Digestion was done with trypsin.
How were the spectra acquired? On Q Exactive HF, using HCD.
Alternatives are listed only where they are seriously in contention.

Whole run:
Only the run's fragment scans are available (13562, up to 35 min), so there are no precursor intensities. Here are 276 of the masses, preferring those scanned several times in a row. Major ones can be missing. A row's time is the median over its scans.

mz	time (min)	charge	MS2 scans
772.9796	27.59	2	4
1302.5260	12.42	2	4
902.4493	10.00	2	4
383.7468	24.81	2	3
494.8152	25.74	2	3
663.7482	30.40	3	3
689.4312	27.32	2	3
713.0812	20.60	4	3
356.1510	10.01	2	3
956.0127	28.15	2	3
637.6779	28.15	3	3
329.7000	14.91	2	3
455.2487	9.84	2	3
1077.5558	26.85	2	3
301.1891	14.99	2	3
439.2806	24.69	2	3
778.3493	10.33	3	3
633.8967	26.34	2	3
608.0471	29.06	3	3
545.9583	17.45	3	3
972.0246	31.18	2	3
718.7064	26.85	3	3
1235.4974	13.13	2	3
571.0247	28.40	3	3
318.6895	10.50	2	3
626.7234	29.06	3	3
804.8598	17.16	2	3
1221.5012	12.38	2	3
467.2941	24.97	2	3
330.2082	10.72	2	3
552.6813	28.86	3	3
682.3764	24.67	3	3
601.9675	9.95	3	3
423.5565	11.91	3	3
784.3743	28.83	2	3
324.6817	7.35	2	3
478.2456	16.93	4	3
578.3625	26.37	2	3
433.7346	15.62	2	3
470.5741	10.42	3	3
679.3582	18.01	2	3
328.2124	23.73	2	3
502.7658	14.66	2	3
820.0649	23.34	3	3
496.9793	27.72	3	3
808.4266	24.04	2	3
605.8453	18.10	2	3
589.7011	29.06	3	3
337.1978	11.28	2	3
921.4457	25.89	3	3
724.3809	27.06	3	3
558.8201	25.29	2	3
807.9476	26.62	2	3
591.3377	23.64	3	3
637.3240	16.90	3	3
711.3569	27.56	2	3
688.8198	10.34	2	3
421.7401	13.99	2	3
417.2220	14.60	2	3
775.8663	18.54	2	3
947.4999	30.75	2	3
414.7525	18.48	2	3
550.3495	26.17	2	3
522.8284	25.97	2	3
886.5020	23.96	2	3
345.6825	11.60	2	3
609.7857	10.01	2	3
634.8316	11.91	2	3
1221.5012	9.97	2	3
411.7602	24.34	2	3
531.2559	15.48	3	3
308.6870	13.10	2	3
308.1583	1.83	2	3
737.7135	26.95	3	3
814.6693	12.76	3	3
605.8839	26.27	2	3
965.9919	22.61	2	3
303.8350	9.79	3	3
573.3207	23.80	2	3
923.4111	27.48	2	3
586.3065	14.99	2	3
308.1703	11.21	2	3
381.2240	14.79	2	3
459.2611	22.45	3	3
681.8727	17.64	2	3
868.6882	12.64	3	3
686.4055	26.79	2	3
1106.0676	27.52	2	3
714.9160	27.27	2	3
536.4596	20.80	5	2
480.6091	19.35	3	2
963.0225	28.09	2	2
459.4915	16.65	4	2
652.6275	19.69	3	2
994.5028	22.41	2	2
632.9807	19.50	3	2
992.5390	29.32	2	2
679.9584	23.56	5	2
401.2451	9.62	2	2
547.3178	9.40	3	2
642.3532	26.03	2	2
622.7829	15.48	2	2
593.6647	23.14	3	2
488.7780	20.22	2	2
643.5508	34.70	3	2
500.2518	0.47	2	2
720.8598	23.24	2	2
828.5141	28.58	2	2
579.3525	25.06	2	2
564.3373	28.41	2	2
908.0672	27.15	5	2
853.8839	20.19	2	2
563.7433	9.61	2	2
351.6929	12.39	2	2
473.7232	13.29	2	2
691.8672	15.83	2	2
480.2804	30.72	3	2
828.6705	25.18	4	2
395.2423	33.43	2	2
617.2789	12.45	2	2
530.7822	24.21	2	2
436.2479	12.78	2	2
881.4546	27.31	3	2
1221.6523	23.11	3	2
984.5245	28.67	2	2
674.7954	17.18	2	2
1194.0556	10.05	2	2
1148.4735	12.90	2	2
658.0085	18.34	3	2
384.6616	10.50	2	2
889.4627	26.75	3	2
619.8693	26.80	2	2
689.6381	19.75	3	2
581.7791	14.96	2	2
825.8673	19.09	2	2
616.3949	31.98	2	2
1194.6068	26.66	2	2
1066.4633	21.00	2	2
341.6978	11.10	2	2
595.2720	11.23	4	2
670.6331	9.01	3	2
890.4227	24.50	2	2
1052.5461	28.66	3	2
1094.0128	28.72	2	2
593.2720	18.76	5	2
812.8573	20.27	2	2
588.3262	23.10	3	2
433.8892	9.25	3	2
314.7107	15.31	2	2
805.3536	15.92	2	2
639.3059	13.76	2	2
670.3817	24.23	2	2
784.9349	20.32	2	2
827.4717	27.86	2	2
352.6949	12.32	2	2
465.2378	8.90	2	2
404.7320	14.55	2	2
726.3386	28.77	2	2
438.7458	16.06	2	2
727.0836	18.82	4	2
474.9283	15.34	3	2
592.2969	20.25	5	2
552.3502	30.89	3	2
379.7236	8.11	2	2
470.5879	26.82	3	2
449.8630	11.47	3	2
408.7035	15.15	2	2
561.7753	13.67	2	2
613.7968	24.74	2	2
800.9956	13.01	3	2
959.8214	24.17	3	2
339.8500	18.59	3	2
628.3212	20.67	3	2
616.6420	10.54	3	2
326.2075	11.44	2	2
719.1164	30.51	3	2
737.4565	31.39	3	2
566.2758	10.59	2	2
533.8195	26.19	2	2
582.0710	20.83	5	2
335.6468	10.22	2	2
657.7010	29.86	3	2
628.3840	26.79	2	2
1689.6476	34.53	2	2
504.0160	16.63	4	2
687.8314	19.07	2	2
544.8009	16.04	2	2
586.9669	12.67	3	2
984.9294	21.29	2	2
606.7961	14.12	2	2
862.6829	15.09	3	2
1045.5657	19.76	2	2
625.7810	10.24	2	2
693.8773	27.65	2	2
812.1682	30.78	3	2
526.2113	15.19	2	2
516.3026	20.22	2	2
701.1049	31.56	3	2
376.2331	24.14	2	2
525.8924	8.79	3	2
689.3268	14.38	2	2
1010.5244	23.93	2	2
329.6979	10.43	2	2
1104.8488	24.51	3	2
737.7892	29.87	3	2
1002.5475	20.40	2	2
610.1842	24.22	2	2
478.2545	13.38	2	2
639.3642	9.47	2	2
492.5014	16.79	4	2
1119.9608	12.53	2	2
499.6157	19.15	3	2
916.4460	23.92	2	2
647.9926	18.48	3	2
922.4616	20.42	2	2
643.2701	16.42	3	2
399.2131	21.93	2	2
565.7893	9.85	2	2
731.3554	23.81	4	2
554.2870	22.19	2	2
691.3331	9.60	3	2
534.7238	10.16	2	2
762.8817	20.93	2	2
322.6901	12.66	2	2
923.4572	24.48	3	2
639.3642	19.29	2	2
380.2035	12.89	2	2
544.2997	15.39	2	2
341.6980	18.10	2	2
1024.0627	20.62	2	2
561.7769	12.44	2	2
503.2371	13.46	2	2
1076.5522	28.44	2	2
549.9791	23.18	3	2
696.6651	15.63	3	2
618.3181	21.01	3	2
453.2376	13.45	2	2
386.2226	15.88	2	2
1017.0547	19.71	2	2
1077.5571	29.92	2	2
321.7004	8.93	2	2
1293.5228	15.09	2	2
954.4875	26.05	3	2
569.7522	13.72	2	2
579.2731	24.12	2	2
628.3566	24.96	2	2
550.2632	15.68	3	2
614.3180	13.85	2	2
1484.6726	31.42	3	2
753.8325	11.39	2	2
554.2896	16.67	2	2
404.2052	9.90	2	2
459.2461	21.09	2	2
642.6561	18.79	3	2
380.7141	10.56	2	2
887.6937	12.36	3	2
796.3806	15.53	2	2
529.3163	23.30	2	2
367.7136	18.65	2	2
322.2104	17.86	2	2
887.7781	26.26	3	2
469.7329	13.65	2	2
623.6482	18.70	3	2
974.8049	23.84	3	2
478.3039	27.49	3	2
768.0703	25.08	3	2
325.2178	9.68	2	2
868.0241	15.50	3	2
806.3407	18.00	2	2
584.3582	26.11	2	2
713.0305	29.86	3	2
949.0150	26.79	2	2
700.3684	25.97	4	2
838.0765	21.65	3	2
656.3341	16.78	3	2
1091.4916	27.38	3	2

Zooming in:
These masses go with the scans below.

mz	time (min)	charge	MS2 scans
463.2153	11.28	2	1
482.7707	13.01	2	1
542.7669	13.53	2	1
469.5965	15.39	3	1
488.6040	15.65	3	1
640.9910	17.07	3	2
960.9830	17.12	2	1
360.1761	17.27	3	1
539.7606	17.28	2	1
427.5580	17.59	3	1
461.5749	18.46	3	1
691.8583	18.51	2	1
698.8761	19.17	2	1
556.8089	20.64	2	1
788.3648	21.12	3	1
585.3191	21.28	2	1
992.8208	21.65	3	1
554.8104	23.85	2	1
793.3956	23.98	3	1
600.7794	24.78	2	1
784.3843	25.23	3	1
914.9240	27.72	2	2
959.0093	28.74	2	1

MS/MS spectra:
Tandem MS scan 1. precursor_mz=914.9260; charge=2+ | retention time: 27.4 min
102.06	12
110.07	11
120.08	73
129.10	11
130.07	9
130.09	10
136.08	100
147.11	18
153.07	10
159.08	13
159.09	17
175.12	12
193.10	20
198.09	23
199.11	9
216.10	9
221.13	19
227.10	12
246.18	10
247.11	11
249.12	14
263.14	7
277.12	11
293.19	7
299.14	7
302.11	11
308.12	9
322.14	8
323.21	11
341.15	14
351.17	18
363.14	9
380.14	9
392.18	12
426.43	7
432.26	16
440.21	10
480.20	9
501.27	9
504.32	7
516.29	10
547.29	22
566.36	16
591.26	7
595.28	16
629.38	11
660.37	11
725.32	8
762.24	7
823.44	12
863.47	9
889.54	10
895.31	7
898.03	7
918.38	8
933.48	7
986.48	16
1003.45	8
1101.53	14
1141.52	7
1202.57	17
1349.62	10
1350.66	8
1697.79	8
Rank 1: ASGYTFTDYYIN(+0.98)WVK
How sure: almost certain, 99%
Marked peaks: 120.08 = imm F, 129.10 = y(1)-H2O, 130.09 = y(1)-NH3, 136.08 = imm Y, 147.11 = y(1), 159.08 = b(2), 159.09 = imm W, 198.09 = b(3)-H2O, 216.10 = b(3), 221.13 = internal-TF-CO, 246.18 = y(2), 249.12 = internal-TF, 302.11 = internal-N(+0.98)W, 308.12 = internal-SGY, 322.14 = internal-GYT, 380.14 = internal-TDY, 392.18 = internal-YIN(+0.98), 432.26 = y(3), 480.20 = b(5), 547.29 = y(4), 660.37 = y(5), 823.44 = y(6), 986.48 = y(7), 1101.53 = y(8), 1202.57 = y(9), 1349.62 = y(10)

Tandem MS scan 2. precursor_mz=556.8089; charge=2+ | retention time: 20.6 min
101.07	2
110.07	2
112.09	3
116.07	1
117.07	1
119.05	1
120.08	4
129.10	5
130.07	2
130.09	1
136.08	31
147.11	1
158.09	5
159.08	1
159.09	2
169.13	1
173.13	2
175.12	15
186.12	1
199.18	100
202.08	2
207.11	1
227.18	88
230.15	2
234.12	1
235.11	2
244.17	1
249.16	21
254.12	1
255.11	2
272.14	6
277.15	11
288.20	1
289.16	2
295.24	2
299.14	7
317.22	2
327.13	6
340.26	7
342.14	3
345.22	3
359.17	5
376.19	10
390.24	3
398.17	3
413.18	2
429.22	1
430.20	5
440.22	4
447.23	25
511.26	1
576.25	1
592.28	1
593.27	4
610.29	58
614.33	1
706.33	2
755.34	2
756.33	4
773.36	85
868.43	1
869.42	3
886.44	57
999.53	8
Rank 1: LLIYYASNR
How sure: almost certain, 99%
Marked peaks: 112.09 = imm R-NH3, 136.08 = imm Y, 158.09 = y(1)-NH3, 159.08 = internal-AS, 175.12 = y(1), 199.18 = a(2), 202.08 = internal-SN, 207.11 = internal-YA-CO, 227.18 = b(2), 235.11 = internal-YA, 249.16 = internal-IY-CO, 272.14 = y(2)-NH3, 277.15 = internal-IY, 289.16 = y(2), 299.14 = internal-YY-CO, 327.13 = internal-YY, 340.26 = b(3), 359.17 = y(3)-NH3, 376.19 = y(3), 390.24 = internal-LIY, 398.17 = internal-YYA, 429.22 = y(4)-H2O, 430.20 = y(4)-NH3, 440.22 = internal-IYY, 447.23 = y(4), 511.26 = internal-IYYA, 592.28 = y(5)-H2O, 593.27 = y(5)-NH3, 610.29 = y(5), 755.34 = y(6)-H2O, 756.33 = y(6)-NH3, 773.36 = y(6), 868.43 = y(7)-H2O, 869.42 = y(7)-NH3, 886.44 = y(7), 999.53 = y(8)

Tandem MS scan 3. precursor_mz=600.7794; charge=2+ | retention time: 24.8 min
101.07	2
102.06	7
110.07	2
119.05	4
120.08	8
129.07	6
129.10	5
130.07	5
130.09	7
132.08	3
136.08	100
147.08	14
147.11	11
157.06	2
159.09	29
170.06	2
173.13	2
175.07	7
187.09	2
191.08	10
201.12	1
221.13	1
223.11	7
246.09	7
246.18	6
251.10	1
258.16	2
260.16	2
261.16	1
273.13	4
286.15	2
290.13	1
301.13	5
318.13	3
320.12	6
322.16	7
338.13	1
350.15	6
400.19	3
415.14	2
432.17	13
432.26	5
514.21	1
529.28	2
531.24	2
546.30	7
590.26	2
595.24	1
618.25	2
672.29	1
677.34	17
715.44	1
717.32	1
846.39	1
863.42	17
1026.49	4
Rank 1: SSYWMNWVK
How sure: almost certain, 99%
Marked peaks: 129.10 = y(1)-H2O, 130.09 = y(1)-NH3, 136.08 = imm Y, 147.08 = a(2), 147.11 = y(1), 157.06 = b(2)-H2O, 159.09 = imm W, 175.07 = b(2), 223.11 = internal-SY-CO, 246.09 = internal-MN, 246.18 = y(2), 251.10 = internal-SY, 258.16 = internal-WV-CO, 273.13 = internal-NW-CO, 286.15 = internal-WV, 290.13 = internal-WM-CO, 301.13 = internal-NW, 318.13 = internal-WM, 320.12 = b(3)-H2O, 322.16 = internal-YW-CO, 338.13 = b(3), 350.15 = internal-YW, 400.19 = internal-NWV, 432.17 = internal-WMN, 432.26 = y(3), 529.28 = y(4)-NH3, 531.24 = internal-MNWV, 546.30 = y(4), 618.25 = internal-WMNW, 677.34 = y(5), 846.39 = y(6)-NH3, 863.42 = y(6), 1026.49 = y(7)

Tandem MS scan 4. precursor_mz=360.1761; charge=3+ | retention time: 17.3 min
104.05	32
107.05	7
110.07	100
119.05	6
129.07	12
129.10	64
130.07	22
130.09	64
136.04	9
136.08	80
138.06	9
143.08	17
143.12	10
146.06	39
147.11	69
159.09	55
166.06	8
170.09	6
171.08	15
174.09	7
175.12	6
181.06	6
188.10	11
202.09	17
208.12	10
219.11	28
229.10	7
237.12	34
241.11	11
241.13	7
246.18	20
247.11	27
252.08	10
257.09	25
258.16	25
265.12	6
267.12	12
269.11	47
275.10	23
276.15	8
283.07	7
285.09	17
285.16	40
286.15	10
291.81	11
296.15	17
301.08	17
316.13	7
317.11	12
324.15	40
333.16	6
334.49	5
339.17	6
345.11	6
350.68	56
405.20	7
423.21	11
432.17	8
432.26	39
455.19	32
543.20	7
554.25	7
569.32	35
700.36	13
Rank 1: NTYMHWVK
How sure: almost certain, 99%
Marked peaks: 104.05 = imm M, 110.07 = imm H, 129.10 = y(1)-H2O, 130.09 = y(1)-NH3, 136.08 = imm Y, 147.11 = y(1), 159.09 = imm W, 188.10 = a(2), 208.12 = y(3)-NH3++, 237.12 = internal-TY-CO, 241.11 = internal-MH-CO, 246.18 = y(2), 247.11 = internal-TY-H2O, 258.16 = internal-WV-CO, 265.12 = internal-TY, 269.11 = internal-MH, 285.16 = y(4)++, 286.15 = internal-WV, 296.15 = internal-HW-CO, 324.15 = internal-HW, 350.68 = y(5)++, 423.21 = internal-HWV, 432.17 = internal-YMH, 432.26 = y(3), 455.19 = internal-MHW, 554.25 = internal-MHWV, 569.32 = y(4), 700.36 = y(5)

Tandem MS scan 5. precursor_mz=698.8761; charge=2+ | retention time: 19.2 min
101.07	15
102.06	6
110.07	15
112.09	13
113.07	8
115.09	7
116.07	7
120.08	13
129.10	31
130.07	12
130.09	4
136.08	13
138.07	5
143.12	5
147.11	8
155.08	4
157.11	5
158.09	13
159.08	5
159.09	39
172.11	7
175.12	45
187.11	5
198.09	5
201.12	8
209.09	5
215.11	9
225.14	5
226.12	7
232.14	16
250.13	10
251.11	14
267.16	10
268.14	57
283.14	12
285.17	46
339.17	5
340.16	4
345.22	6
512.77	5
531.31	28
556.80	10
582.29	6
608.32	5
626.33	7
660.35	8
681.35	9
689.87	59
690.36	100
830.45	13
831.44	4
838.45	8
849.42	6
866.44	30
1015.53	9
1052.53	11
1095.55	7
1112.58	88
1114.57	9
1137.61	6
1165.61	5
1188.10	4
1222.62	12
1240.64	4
Rank 1: QRPGQGLEWIGR
How sure: almost certain, 99%
Marked peaks: 101.07 = a(1), 102.06 = imm E, 112.09 = imm R-NH3, 155.08 = internal-PG, 157.11 = y(1)-H2O, 158.09 = y(1)-NH3, 159.09 = imm W, 175.12 = y(1), 215.11 = y(2)-NH3, 232.14 = y(2), 267.16 = b(2)-H2O, 268.14 = b(2)-NH3, 283.14 = internal-PGQ, 285.17 = b(2), 340.16 = internal-PGQG, 345.22 = y(3), 531.31 = y(4), 556.80 = y(10)++, 626.33 = y(11)-NH3++, 660.35 = y(5), 689.87 = prec-H2O++, 690.36 = prec-NH3++, 830.45 = y(7), 838.45 = a(8), 849.42 = b(8)-NH3, 866.44 = b(8), 1015.53 = y(9), 1052.53 = b(9), 1095.55 = y(10)-NH3, 1112.58 = y(10), 1165.61 = b(10), 1222.62 = b(11)

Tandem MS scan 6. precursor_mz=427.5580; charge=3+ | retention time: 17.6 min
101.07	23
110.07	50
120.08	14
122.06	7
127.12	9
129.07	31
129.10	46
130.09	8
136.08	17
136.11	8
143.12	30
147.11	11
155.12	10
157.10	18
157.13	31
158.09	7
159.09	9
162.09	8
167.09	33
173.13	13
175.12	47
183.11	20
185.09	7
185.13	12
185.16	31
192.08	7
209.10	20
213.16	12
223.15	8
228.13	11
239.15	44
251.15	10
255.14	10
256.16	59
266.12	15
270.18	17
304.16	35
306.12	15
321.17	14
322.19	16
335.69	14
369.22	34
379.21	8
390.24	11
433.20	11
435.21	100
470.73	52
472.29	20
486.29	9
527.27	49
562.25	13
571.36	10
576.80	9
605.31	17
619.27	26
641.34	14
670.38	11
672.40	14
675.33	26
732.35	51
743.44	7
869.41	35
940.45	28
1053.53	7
Rank 1: AGVLAHLE(+57.02)EER
How sure: about even, 45%
Next best: AGVLAH(+57.02)LEEER, less likely, 30%
Same sequence; the site is what is uncertain.
Marked peaks, taking the likeliest candidate: 101.07 = a(2), 110.07 = imm H, 129.07 = b(2), 129.10 = internal-GV-CO, 157.10 = internal-GV, 157.13 = internal-LA-CO, 158.09 = y(1)-NH3, 175.12 = y(1), 185.13 = internal-LA, 185.16 = internal-VL-CO, 209.10 = internal-AH, 213.16 = internal-VL, 223.15 = internal-HL-CO, 228.13 = b(3), 251.15 = internal-HL, 270.18 = internal-GVL, 304.16 = y(2), 322.19 = internal-LAH, 433.20 = y(3), 435.21 = y(6)++, 470.73 = y(7)++, 527.27 = y(8)++, 576.80 = y(9)++, 605.31 = y(10)++, 619.27 = y(4), 732.35 = y(5), 869.41 = y(6), 940.45 = y(7), 1053.53 = y(8)

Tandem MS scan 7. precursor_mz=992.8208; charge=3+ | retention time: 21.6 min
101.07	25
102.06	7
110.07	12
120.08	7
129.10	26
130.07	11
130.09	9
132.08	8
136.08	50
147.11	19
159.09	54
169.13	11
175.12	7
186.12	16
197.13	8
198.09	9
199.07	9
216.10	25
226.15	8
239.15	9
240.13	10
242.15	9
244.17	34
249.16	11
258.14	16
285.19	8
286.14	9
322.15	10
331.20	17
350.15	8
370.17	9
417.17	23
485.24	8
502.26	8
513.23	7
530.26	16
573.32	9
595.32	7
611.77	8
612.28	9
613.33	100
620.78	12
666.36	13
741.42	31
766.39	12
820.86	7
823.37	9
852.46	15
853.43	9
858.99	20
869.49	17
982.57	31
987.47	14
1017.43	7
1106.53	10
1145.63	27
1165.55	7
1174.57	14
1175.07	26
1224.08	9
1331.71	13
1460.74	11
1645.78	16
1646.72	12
Rank 1: SSQSIVHS(+27.99)NGNTYLEWYLQKPGQSPK
How sure: less likely, 20%
Next best: SSQSIVHSNGNT(+27.99)YLEWYLQKPGQSPK, less likely, 10%
Same sequence; the site is what is uncertain.
Marked peaks, taking the likeliest candidate: 101.07 = imm Q, 102.06 = imm E, 110.07 = imm H, 129.10 = y(1)-H2O, 130.09 = y(1)-NH3, 136.08 = imm Y, 147.11 = y(1), 159.09 = imm W, 198.09 = internal-SQ-H2O, 216.10 = internal-SQ, 226.15 = y(2)-H2O, 242.15 = internal-LQ, 244.17 = y(2), 322.15 = internal-WY-CO, 331.20 = y(3), 350.15 = internal-WY, 370.17 = internal-PGQS, 485.24 = b(5)-H2O, 573.32 = y(10)++, 595.32 = y(6)-H2O, 611.77 = b(12)-H2O++, 612.28 = b(12)-H2O++ isotope, 613.33 = y(6), 620.78 = b(12)++, 666.36 = y(11)++, 741.42 = y(7), 823.37 = b(15)++, 852.46 = y(8)-NH3, 869.49 = y(8), 982.57 = y(9), 1145.63 = y(10), 1331.71 = y(11), 1460.74 = y(12)

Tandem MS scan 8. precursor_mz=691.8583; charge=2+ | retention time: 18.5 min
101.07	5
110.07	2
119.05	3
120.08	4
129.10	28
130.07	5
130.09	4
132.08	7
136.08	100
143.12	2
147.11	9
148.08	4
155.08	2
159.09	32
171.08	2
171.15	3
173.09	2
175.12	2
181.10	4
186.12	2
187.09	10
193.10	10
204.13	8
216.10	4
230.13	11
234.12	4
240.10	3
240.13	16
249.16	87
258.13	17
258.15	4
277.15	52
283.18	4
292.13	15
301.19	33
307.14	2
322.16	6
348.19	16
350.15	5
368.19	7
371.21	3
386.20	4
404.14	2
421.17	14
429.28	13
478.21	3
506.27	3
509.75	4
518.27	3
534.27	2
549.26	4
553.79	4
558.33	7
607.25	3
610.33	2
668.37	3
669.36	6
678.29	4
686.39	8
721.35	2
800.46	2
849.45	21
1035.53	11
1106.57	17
Rank 1: YLAWYQEKPGK
How sure: almost certain, 99%
Marked peaks: 101.07 = imm Q, 129.10 = y(1)-H2O, 130.09 = y(1)-NH3, 136.08 = imm Y, 147.11 = y(1), 155.08 = internal-PG, 159.09 = imm W, 186.12 = y(2)-H2O, 204.13 = y(2), 240.13 = internal-EK-H2O, 249.16 = a(2), 258.15 = internal-EK, 277.15 = b(2), 283.18 = y(3)-H2O, 292.13 = internal-YQ, 301.19 = y(3), 322.16 = internal-WY-CO, 348.19 = b(3), 350.15 = internal-WY, 368.19 = internal-QEK-H2O, 371.21 = internal-LAW, 386.20 = internal-QEK, 421.17 = internal-YQE, 429.28 = y(4), 478.21 = internal-WYQ, 506.27 = a(4), 509.75 = y(8)-NH3++, 518.27 = y(8)++, 534.27 = b(4), 553.79 = y(9)++, 558.33 = y(5), 607.25 = internal-WYQE, 610.33 = y(10)++, 668.37 = y(6)-H2O, 669.36 = y(6)-NH3, 686.39 = y(6), 849.45 = y(7), 1035.53 = y(8), 1106.57 = y(9)

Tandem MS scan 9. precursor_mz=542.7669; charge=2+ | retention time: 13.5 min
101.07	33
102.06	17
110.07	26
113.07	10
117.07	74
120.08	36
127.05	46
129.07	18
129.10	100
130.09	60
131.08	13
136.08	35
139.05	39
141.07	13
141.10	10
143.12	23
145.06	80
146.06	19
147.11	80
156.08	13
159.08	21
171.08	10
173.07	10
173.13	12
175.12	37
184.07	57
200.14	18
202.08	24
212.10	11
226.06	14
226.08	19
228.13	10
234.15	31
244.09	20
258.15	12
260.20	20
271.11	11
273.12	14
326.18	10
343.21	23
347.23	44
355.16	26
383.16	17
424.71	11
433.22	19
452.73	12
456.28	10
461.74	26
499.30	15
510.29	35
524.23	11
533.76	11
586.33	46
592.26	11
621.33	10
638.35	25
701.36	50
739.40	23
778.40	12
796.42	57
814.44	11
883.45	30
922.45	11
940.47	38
Rank 1: GSGSGTQYSLK
How sure: almost certain, 99%
Marked peaks: 101.07 = imm Q, 117.07 = a(2), 127.05 = b(2)-H2O, 129.10 = y(1)-H2O, 130.09 = y(1)-NH3, 131.08 = internal-GT-CO, 136.08 = imm Y, 141.07 = internal-GT-H2O, 145.06 = b(2), 147.11 = y(1), 159.08 = internal-GT, 184.07 = b(3)-H2O, 202.08 = b(3), 260.20 = y(2), 271.11 = b(4)-H2O, 347.23 = y(3), 433.22 = y(8)-H2O++, 461.74 = y(9)-H2O++, 510.29 = y(4), 533.76 = prec-H2O++, 621.33 = y(5)-NH3, 638.35 = y(5), 739.40 = y(6), 796.42 = y(7), 883.45 = y(8), 922.45 = y(9)-H2O, 940.47 = y(9)

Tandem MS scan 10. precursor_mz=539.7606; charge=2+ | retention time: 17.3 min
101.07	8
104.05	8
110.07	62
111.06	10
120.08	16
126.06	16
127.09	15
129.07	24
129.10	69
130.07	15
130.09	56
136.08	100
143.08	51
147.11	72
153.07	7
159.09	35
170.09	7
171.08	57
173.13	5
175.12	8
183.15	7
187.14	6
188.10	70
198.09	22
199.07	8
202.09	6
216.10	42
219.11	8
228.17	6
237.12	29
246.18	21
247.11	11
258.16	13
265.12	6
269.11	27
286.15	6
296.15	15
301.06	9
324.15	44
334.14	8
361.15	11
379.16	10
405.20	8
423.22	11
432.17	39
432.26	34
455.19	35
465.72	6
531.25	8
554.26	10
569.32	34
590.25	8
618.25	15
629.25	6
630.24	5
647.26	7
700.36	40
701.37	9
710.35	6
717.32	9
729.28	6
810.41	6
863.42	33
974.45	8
The same neutral mass as scan 4, at another charge and at about the same time. The peaks in common include that scan's y(1), y(2), y(3), y(4) and y(5).
Rank 1: NTYMHWVK
How sure: almost certain, 99%
Marked peaks: 104.05 = imm M, 110.07 = imm H, 129.10 = y(1)-H2O, 130.09 = y(1)-NH3, 136.08 = imm Y, 147.11 = y(1), 159.09 = imm W, 188.10 = a(2), 198.09 = b(2)-H2O, 199.07 = b(2)-NH3, 216.10 = b(2), 228.17 = y(2)-H2O, 237.12 = internal-TY-CO, 246.18 = y(2), 247.11 = internal-TY-H2O, 258.16 = internal-WV-CO, 265.12 = internal-TY, 269.11 = internal-MH, 286.15 = internal-WV, 296.15 = internal-HW-CO, 324.15 = internal-HW, 361.15 = b(3)-H2O, 379.16 = b(3), 423.22 = internal-HWV, 432.17 = internal-YMH, 432.26 = y(3), 455.19 = internal-MHW, 531.25 = prec-NH3++, 554.26 = internal-MHWV, 569.32 = y(4), 618.25 = internal-YMHW, 629.25 = b(5)-H2O, 630.24 = b(5)-NH3, 647.26 = b(5), 700.36 = y(5), 863.42 = y(6)

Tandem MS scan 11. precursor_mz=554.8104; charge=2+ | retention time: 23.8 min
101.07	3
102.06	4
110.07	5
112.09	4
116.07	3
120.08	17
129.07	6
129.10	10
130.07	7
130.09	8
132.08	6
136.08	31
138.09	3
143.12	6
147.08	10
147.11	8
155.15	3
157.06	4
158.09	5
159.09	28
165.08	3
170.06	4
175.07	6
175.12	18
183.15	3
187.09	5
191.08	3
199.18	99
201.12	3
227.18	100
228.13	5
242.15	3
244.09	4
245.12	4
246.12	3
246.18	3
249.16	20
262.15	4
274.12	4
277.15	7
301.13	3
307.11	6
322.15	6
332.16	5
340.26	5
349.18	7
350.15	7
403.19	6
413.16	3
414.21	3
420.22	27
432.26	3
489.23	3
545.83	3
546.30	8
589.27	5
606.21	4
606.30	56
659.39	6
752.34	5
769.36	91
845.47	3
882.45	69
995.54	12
Rank 1: not identified

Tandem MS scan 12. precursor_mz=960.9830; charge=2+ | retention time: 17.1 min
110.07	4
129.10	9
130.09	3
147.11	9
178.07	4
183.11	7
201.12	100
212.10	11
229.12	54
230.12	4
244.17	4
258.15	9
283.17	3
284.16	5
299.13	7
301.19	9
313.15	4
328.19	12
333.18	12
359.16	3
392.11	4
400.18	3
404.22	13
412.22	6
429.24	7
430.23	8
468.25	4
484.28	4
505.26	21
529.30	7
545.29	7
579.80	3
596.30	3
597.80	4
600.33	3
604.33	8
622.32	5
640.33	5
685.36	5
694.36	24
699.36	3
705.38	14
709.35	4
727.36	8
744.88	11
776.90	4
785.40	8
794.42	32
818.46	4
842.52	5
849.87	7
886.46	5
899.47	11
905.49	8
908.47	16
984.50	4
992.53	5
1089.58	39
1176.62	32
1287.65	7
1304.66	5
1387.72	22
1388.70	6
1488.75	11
Rank 1: GDIVMTQSPSSLTVTAGEK
How sure: almost certain, 99%
Marked peaks: 129.10 = y(1)-H2O, 130.09 = y(1)-NH3, 147.11 = y(1), 258.15 = a(3), 313.15 = internal-QSP, 328.19 = internal-DIV, 333.18 = y(3), 359.16 = internal-SPSS, 400.18 = internal-QSPS, 404.22 = y(4), 505.26 = y(5), 545.29 = y(11)++, 579.80 = y(12)-H2O++, 604.33 = y(6), 694.36 = y(14)-H2O++, 705.38 = y(7), 818.46 = y(8), 905.49 = y(9), 992.53 = y(10), 1089.58 = y(11), 1176.62 = y(12), 1287.65 = y(13)-NH3, 1304.66 = y(13), 1387.72 = y(14)-H2O, 1388.70 = y(14)-NH3

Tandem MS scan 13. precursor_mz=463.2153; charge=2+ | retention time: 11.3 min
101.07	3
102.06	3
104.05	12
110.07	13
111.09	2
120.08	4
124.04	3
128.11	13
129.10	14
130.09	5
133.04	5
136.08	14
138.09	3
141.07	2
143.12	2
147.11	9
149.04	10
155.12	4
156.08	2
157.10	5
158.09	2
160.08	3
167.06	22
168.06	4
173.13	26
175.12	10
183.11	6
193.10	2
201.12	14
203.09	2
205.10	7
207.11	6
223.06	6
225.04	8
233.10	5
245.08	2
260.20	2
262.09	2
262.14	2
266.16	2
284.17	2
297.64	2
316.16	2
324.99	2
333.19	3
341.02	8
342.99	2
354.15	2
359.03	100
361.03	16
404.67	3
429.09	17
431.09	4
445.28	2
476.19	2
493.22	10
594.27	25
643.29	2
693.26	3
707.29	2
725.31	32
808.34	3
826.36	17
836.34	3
Rank 1: VTMTC(+57.02)SAR
How sure: almost certain, 99%
Marked peaks: 104.05 = imm M, 133.04 = imm C(cam), 158.09 = y(1)-NH3, 173.13 = a(2), 175.12 = y(1), 183.11 = b(2)-H2O, 201.12 = b(2), 297.64 = y(5)++, 316.16 = y(3)-NH3, 333.19 = y(3), 354.15 = y(6)-H2O++, 404.67 = y(7)-H2O++, 476.19 = y(4)-NH3, 493.22 = y(4), 594.27 = y(5), 707.29 = y(6)-H2O, 725.31 = y(6), 808.34 = y(7)-H2O, 826.36 = y(7)

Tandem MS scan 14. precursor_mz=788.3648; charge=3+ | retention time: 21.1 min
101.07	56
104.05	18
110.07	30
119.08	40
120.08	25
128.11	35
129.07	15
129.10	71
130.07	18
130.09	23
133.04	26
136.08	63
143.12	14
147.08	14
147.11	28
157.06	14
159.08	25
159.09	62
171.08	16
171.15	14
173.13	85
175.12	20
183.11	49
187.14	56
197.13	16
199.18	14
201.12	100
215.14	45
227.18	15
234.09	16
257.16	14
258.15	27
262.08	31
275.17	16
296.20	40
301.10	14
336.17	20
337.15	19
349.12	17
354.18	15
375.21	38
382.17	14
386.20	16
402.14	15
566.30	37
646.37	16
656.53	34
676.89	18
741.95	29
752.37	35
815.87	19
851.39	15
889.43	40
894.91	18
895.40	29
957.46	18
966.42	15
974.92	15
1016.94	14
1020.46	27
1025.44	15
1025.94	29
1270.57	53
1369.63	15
Rank 1: VTITC(+57.02)SASSSVSYMHWYQQK
How sure: almost certain, 99%
Marked peaks: 101.07 = imm Q, 104.05 = imm M, 110.07 = imm H, 129.10 = y(1)-H2O, 130.09 = y(1)-NH3, 133.04 = imm C(cam), 136.08 = imm Y, 147.11 = y(1), 159.08 = internal-SA, 159.09 = imm W, 173.13 = a(2), 183.11 = b(2)-H2O, 187.14 = internal-TI-CO, 197.13 = internal-TI-H2O, 201.12 = b(2), 215.14 = internal-TI, 234.09 = internal-TC(+57.02)-CO, 257.16 = y(2)-H2O, 258.15 = y(2)-NH3, 262.08 = internal-TC(+57.02), 275.17 = y(2), 296.20 = b(3)-H2O, 349.12 = internal-TC(+57.02)S, 386.20 = y(3)-NH3, 566.30 = y(4), 752.37 = y(5), 815.87 = y(13)++, 851.39 = y(14)++, 889.43 = y(6), 894.91 = y(15)++, 895.40 = y(15)++ isotope, 966.42 = y(16)-NH3++, 974.92 = y(16)++, 1016.94 = y(17)-NH3++, 1020.46 = y(7), 1025.44 = y(17)++, 1025.94 = y(17)++ isotope, 1270.57 = y(9), 1369.63 = y(10)

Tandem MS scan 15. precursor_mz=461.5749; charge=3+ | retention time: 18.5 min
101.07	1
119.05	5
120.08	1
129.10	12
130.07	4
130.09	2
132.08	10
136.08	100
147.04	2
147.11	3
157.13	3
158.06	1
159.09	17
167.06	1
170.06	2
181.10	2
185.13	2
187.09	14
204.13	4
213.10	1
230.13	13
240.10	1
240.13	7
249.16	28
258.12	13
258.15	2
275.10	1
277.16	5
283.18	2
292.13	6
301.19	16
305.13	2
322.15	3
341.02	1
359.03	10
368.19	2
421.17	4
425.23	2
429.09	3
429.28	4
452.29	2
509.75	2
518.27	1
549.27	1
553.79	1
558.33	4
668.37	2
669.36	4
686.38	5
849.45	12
The same neutral mass as scan 8, in a different charge state and at about the same time. Recurring here: that scan's y(2), y(3), y(4), y(5), y(6), y(7), y(8)++ and y(9)++.
Rank 1: YLAWYQEKPGK
How sure: almost certain, 99%
Marked peaks: 101.07 = imm Q, 129.10 = y(1)-H2O, 130.09 = y(1)-NH3, 136.08 = imm Y, 147.11 = y(1), 157.13 = internal-LA-CO, 159.09 = imm W, 185.13 = internal-LA, 204.13 = y(2), 230.13 = internal-AW-CO, 240.13 = internal-EK-H2O, 249.16 = a(2), 258.12 = internal-AW, 258.15 = internal-EK, 277.16 = b(2), 283.18 = y(3)-H2O, 292.13 = internal-YQ, 301.19 = y(3), 421.17 = internal-YQE, 425.23 = y(7)++, 429.28 = y(4), 509.75 = y(8)-NH3++, 518.27 = y(8)++, 549.27 = internal-YQEK, 553.79 = y(9)++, 558.33 = y(5), 668.37 = y(6)-H2O, 669.36 = y(6)-NH3, 686.38 = y(6), 849.45 = y(7)

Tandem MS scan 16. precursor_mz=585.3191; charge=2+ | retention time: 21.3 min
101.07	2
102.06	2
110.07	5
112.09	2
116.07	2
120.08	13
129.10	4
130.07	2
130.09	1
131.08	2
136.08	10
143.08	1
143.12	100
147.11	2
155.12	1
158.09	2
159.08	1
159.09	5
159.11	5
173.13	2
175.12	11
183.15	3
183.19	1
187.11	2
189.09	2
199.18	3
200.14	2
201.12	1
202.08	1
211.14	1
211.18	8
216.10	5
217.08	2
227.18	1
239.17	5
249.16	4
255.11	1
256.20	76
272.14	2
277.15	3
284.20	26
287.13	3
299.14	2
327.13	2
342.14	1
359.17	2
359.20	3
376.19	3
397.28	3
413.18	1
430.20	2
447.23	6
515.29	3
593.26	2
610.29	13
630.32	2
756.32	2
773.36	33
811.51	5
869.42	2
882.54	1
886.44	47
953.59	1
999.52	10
Relative to scan 2, the neutral mass is about 57.02 Da heavier. The peaks in common include scan 2's y(1), y(3), y(4), y(5), y(6), y(7) and y(8). Moved by the same mass: that scan's b(2) to 284.20, b(3) to 397.28.
Rank 1: (+57.02)-LLIYYASNR
How sure: highly likely, 85%
Marked peaks: 112.09 = imm R-NH3, 131.08 = internal-AS-CO, 136.08 = imm Y, 143.12 = a(1), 158.09 = y(1)-NH3, 159.08 = internal-AS, 175.12 = y(1), 199.18 = internal-LI-CO, 202.08 = internal-SN, 227.18 = internal-LI, 249.16 = internal-IY-CO, 256.20 = a(2), 272.14 = y(2)-NH3, 277.15 = internal-IY, 284.20 = b(2), 299.14 = internal-YY-CO, 327.13 = internal-YY, 359.17 = y(3)-NH3, 376.19 = y(3), 397.28 = b(3), 430.20 = y(4)-NH3, 447.23 = y(4), 593.26 = y(5)-NH3, 610.29 = y(5), 756.32 = y(6)-NH3, 773.36 = y(6), 869.42 = y(7)-NH3, 886.44 = y(7), 999.52 = y(8)

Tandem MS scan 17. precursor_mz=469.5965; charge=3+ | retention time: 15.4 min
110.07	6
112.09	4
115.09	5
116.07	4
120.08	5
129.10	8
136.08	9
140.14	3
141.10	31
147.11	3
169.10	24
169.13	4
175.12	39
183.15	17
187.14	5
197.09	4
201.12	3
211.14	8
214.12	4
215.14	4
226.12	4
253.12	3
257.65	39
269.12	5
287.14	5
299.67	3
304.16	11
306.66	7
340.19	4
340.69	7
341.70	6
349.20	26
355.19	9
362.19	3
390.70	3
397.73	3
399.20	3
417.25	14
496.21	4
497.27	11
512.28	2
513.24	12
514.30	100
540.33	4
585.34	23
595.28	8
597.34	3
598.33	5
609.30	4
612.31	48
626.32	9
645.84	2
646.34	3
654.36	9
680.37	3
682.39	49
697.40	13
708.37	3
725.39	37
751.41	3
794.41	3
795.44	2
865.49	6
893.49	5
Rank 1: APAKAQASPAAQAPK
How sure: about even, 40%
Marked peaks: 129.10 = y(1)-H2O, 141.10 = a(2), 147.11 = y(1), 169.10 = b(2), 257.65 = y(5)++, 269.12 = internal-QAS-H2O, 287.14 = internal-QAS, 341.70 = y(7)++, 497.27 = y(5)-NH3, 514.30 = y(5), 585.34 = y(6), 682.39 = y(7), 697.40 = a(8), 708.37 = b(8)-NH3, 725.39 = b(8), 751.41 = y(8)-H2O, 865.49 = a(10), 893.49 = b(10)

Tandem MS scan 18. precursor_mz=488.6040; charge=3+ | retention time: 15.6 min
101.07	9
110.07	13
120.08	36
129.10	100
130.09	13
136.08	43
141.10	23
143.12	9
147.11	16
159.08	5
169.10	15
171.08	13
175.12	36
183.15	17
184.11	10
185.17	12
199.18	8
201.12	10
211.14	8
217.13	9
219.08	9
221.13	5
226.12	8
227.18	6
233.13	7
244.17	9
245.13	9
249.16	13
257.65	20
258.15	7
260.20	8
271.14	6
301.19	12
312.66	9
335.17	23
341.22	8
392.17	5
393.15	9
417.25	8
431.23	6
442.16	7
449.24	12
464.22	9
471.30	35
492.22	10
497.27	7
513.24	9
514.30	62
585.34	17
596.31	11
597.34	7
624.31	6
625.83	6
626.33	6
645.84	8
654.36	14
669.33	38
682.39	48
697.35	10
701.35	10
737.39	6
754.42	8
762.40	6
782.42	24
Rank 1: (+57.02)-APAKAQASAPAQAPK
How sure: less likely, 20%
Next best: APAK(+57.02)AQASAPAQAPK, less likely, 5%; (+57.02)-APAKAQASPAAQAPK, less likely, 5%
Marked peaks, taking the likeliest candidate: 101.07 = a(1), 129.10 = y(1)-H2O, 130.09 = y(1)-NH3, 147.11 = y(1), 226.12 = b(2), 244.17 = y(2), 257.65 = y(5)++, 271.14 = internal-AQA, 497.27 = y(5)-NH3, 514.30 = y(5), 682.39 = y(7), 754.42 = a(8), 782.42 = b(8)

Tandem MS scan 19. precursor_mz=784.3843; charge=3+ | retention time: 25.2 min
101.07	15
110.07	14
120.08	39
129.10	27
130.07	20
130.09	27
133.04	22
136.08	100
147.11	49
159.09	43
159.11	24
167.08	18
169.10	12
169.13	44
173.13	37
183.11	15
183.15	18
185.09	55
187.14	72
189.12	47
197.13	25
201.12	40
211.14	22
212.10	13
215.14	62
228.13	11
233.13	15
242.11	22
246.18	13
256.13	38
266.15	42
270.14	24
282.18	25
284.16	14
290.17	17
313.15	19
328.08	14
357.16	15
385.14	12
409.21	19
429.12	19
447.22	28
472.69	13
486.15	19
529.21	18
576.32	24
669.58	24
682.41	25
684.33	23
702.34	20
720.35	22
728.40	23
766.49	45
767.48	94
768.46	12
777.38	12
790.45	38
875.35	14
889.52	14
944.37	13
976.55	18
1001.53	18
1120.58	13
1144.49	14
Rank 1: TTAPSVYPLAPVC(+57.02)GDTTGSSVTLG
How sure: about even, 60%
Marked peaks: 133.04 = imm C(cam), 136.08 = imm Y, 185.09 = b(2)-H2O, 189.12 = y(2), 256.13 = b(3)-H2O, 290.17 = y(3), 702.34 = b(7)-H2O, 720.35 = b(7), 1001.53 = b(10)

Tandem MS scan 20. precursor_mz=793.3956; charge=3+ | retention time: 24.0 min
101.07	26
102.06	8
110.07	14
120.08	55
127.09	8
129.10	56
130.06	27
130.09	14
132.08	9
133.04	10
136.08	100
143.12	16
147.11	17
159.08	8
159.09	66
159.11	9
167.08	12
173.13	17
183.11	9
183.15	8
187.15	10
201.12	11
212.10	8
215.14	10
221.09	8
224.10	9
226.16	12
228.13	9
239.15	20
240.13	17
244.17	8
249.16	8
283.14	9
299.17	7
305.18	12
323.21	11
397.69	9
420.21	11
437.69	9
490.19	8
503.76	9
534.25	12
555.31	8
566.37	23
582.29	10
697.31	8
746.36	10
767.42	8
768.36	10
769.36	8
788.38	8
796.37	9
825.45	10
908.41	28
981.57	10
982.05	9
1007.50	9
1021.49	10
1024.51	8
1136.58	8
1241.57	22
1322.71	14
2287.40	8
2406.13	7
Rank 1: QKPGQGLEWIGYINPYNDGTK
How sure: almost certain, 99%
Marked peaks: 101.07 = a(1), 102.06 = imm E, 129.10 = y(1)-H2O, 130.09 = y(1)-NH3, 136.08 = imm Y, 147.11 = y(1), 159.09 = imm W, 212.10 = internal-NP, 221.09 = internal-GY, 226.16 = internal-KP, 228.13 = internal-IN, 239.15 = b(2)-H2O, 240.13 = b(2)-NH3, 283.14 = internal-PGQ, 299.17 = internal-QGL, 305.18 = y(3), 397.69 = y(7)++, 420.21 = y(4), 490.19 = internal-PYND, 503.76 = b(9)-H2O++, 534.25 = y(5), 582.29 = internal-PGQGLE, 697.31 = y(6), 908.41 = y(8), 1007.50 = b(9)-NH3, 1021.49 = y(9), 1024.51 = b(9), 1241.57 = y(11)

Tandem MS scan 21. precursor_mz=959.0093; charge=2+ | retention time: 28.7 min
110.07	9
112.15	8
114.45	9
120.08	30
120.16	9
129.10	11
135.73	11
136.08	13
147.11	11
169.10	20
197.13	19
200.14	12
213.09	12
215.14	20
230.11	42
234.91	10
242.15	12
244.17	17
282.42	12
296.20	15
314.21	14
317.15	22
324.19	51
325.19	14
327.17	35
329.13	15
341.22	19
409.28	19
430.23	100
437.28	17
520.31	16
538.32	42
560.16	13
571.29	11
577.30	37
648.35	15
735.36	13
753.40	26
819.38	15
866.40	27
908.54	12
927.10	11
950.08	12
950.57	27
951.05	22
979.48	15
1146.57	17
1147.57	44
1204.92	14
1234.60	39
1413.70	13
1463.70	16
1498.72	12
Rank 1: QIVLTQSPAIMSAFPGEK
How sure: more likely than not, 75%
Marked peaks: 120.08 = imm F, 129.10 = y(1)-H2O, 147.11 = y(1), 169.10 = internal-PA, 197.13 = internal-LT-H2O, 215.14 = internal-LT, 230.11 = internal-TQ, 242.15 = b(2), 296.20 = internal-VLT-H2O, 314.21 = internal-VLT, 317.15 = internal-TQS, 324.19 = b(3)-NH3, 341.22 = b(3), 430.23 = y(4), 437.28 = b(4)-NH3, 538.32 = b(5)-NH3, 571.29 = internal-PAIMSA, 577.30 = y(5), 648.35 = y(6), 735.36 = y(7), 753.40 = b(7)-NH3, 866.40 = y(8), 979.48 = y(9), 1147.57 = y(11), 1234.60 = y(12), 1463.70 = y(14)

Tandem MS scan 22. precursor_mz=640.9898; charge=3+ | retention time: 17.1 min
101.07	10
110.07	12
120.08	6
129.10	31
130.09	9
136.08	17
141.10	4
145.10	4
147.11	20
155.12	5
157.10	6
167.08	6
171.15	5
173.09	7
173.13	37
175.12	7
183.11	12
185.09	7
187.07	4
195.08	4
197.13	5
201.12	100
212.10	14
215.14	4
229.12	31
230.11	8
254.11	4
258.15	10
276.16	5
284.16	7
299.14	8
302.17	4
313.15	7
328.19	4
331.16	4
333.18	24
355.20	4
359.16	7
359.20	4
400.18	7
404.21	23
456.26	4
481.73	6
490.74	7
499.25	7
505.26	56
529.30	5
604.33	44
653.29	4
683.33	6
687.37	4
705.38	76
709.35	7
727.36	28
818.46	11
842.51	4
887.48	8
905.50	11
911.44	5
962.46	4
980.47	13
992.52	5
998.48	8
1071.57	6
Same neutral mass as scan 12, in a different charge state and at about the same time. The peaks in common include that scan's y(3), y(4), y(5), y(6), y(7), y(8), y(9) and y(10).
Rank 1: GDIVMTQSPSSLTVTAGEK
How sure: almost certain, 99%
Marked peaks: 101.07 = imm Q, 129.10 = y(1)-H2O, 130.09 = y(1)-NH3, 147.11 = y(1), 212.10 = internal-TAG-H2O, 230.11 = internal-TAG, 258.15 = a(3), 276.16 = y(2), 284.16 = internal-SLT-H2O, 302.17 = internal-SLT, 313.15 = internal-QSP, 328.19 = internal-DIV, 333.18 = y(3), 359.16 = internal-SPSS, 400.18 = internal-QSPS, 404.21 = y(4), 505.26 = y(5), 604.33 = y(6), 687.37 = y(7)-H2O, 705.38 = y(7), 818.46 = y(8), 887.48 = y(9)-H2O, 905.50 = y(9), 992.52 = y(10), 1071.57 = y(11)-H2O

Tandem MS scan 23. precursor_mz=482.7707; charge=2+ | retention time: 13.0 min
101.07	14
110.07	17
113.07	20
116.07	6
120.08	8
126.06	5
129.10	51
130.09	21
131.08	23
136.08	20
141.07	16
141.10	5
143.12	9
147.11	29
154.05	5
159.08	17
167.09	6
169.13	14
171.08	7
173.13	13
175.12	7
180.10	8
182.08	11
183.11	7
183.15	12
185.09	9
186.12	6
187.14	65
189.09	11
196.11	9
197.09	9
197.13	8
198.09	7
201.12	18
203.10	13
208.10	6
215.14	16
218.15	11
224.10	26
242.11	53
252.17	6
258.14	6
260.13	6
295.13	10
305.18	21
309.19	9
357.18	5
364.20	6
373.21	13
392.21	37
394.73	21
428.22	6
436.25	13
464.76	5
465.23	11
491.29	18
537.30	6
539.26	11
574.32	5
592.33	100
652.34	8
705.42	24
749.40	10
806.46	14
Rank 1: GTTITVSSAK
How sure: about even, 50%
Next best: GTTLTVSSAK, about even, 50%
These differ only by I and L, which have the same mass.
Marked peaks, taking the likeliest candidate: 129.10 = y(1)-H2O, 130.09 = y(1)-NH3, 131.08 = a(2), 141.07 = b(2)-H2O, 147.11 = y(1), 159.08 = b(2), 185.09 = internal-TT-H2O, 187.14 = internal-TI-CO, 197.13 = internal-TI-H2O, 201.12 = y(2)-NH3, 203.10 = internal-TT, 215.14 = internal-TI, 218.15 = y(2), 242.11 = b(3)-H2O, 260.13 = b(3), 305.18 = y(3), 373.21 = b(4), 392.21 = y(4), 394.73 = y(8)-H2O++, 491.29 = y(5), 574.32 = y(6)-H2O, 592.33 = y(6), 705.42 = y(7), 806.46 = y(8)

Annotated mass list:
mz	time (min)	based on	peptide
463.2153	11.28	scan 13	VTMTC(+57.02)SAR
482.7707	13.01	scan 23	GTTITVSSAK (I or L uncertain)
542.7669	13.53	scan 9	GSGSGTQYSLK
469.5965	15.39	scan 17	APAKAQASPAAQAPK (only a guess)
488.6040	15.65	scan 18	(+57.02)-APAKAQASAPAQAPK (only a guess)
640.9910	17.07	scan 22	GDIVMTQSPSSLTVTAGEK
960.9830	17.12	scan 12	GDIVMTQSPSSLTVTAGEK
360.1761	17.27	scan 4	NTYMHWVK
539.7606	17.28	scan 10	NTYMHWVK
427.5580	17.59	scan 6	AGVLAHLE(+57.02)EER (only a guess)
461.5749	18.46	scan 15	YLAWYQEKPGK
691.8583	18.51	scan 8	YLAWYQEKPGK
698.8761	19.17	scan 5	QRPGQGLEWIGR
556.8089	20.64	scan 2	LLIYYASNR
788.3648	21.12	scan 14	VTITC(+57.02)SASSSVSYMHWYQQK
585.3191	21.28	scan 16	(+57.02)-LLIYYASNR
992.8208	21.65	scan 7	SSQSIVHS(+27.99)NGNTYLEWYLQKPGQSPK (only a guess)
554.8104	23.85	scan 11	unknown
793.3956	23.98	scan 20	QKPGQGLEWIGYINPYNDGTK
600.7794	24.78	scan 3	SSYWMNWVK
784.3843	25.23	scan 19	TTAPSVYPLAPVC(+57.02)GDTTGSSVTLG (uncertain)
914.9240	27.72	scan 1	ASGYTFTDYYIN(+0.98)WVK
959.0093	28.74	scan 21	QIVLTQSPAIMSAFPGEK (uncertain)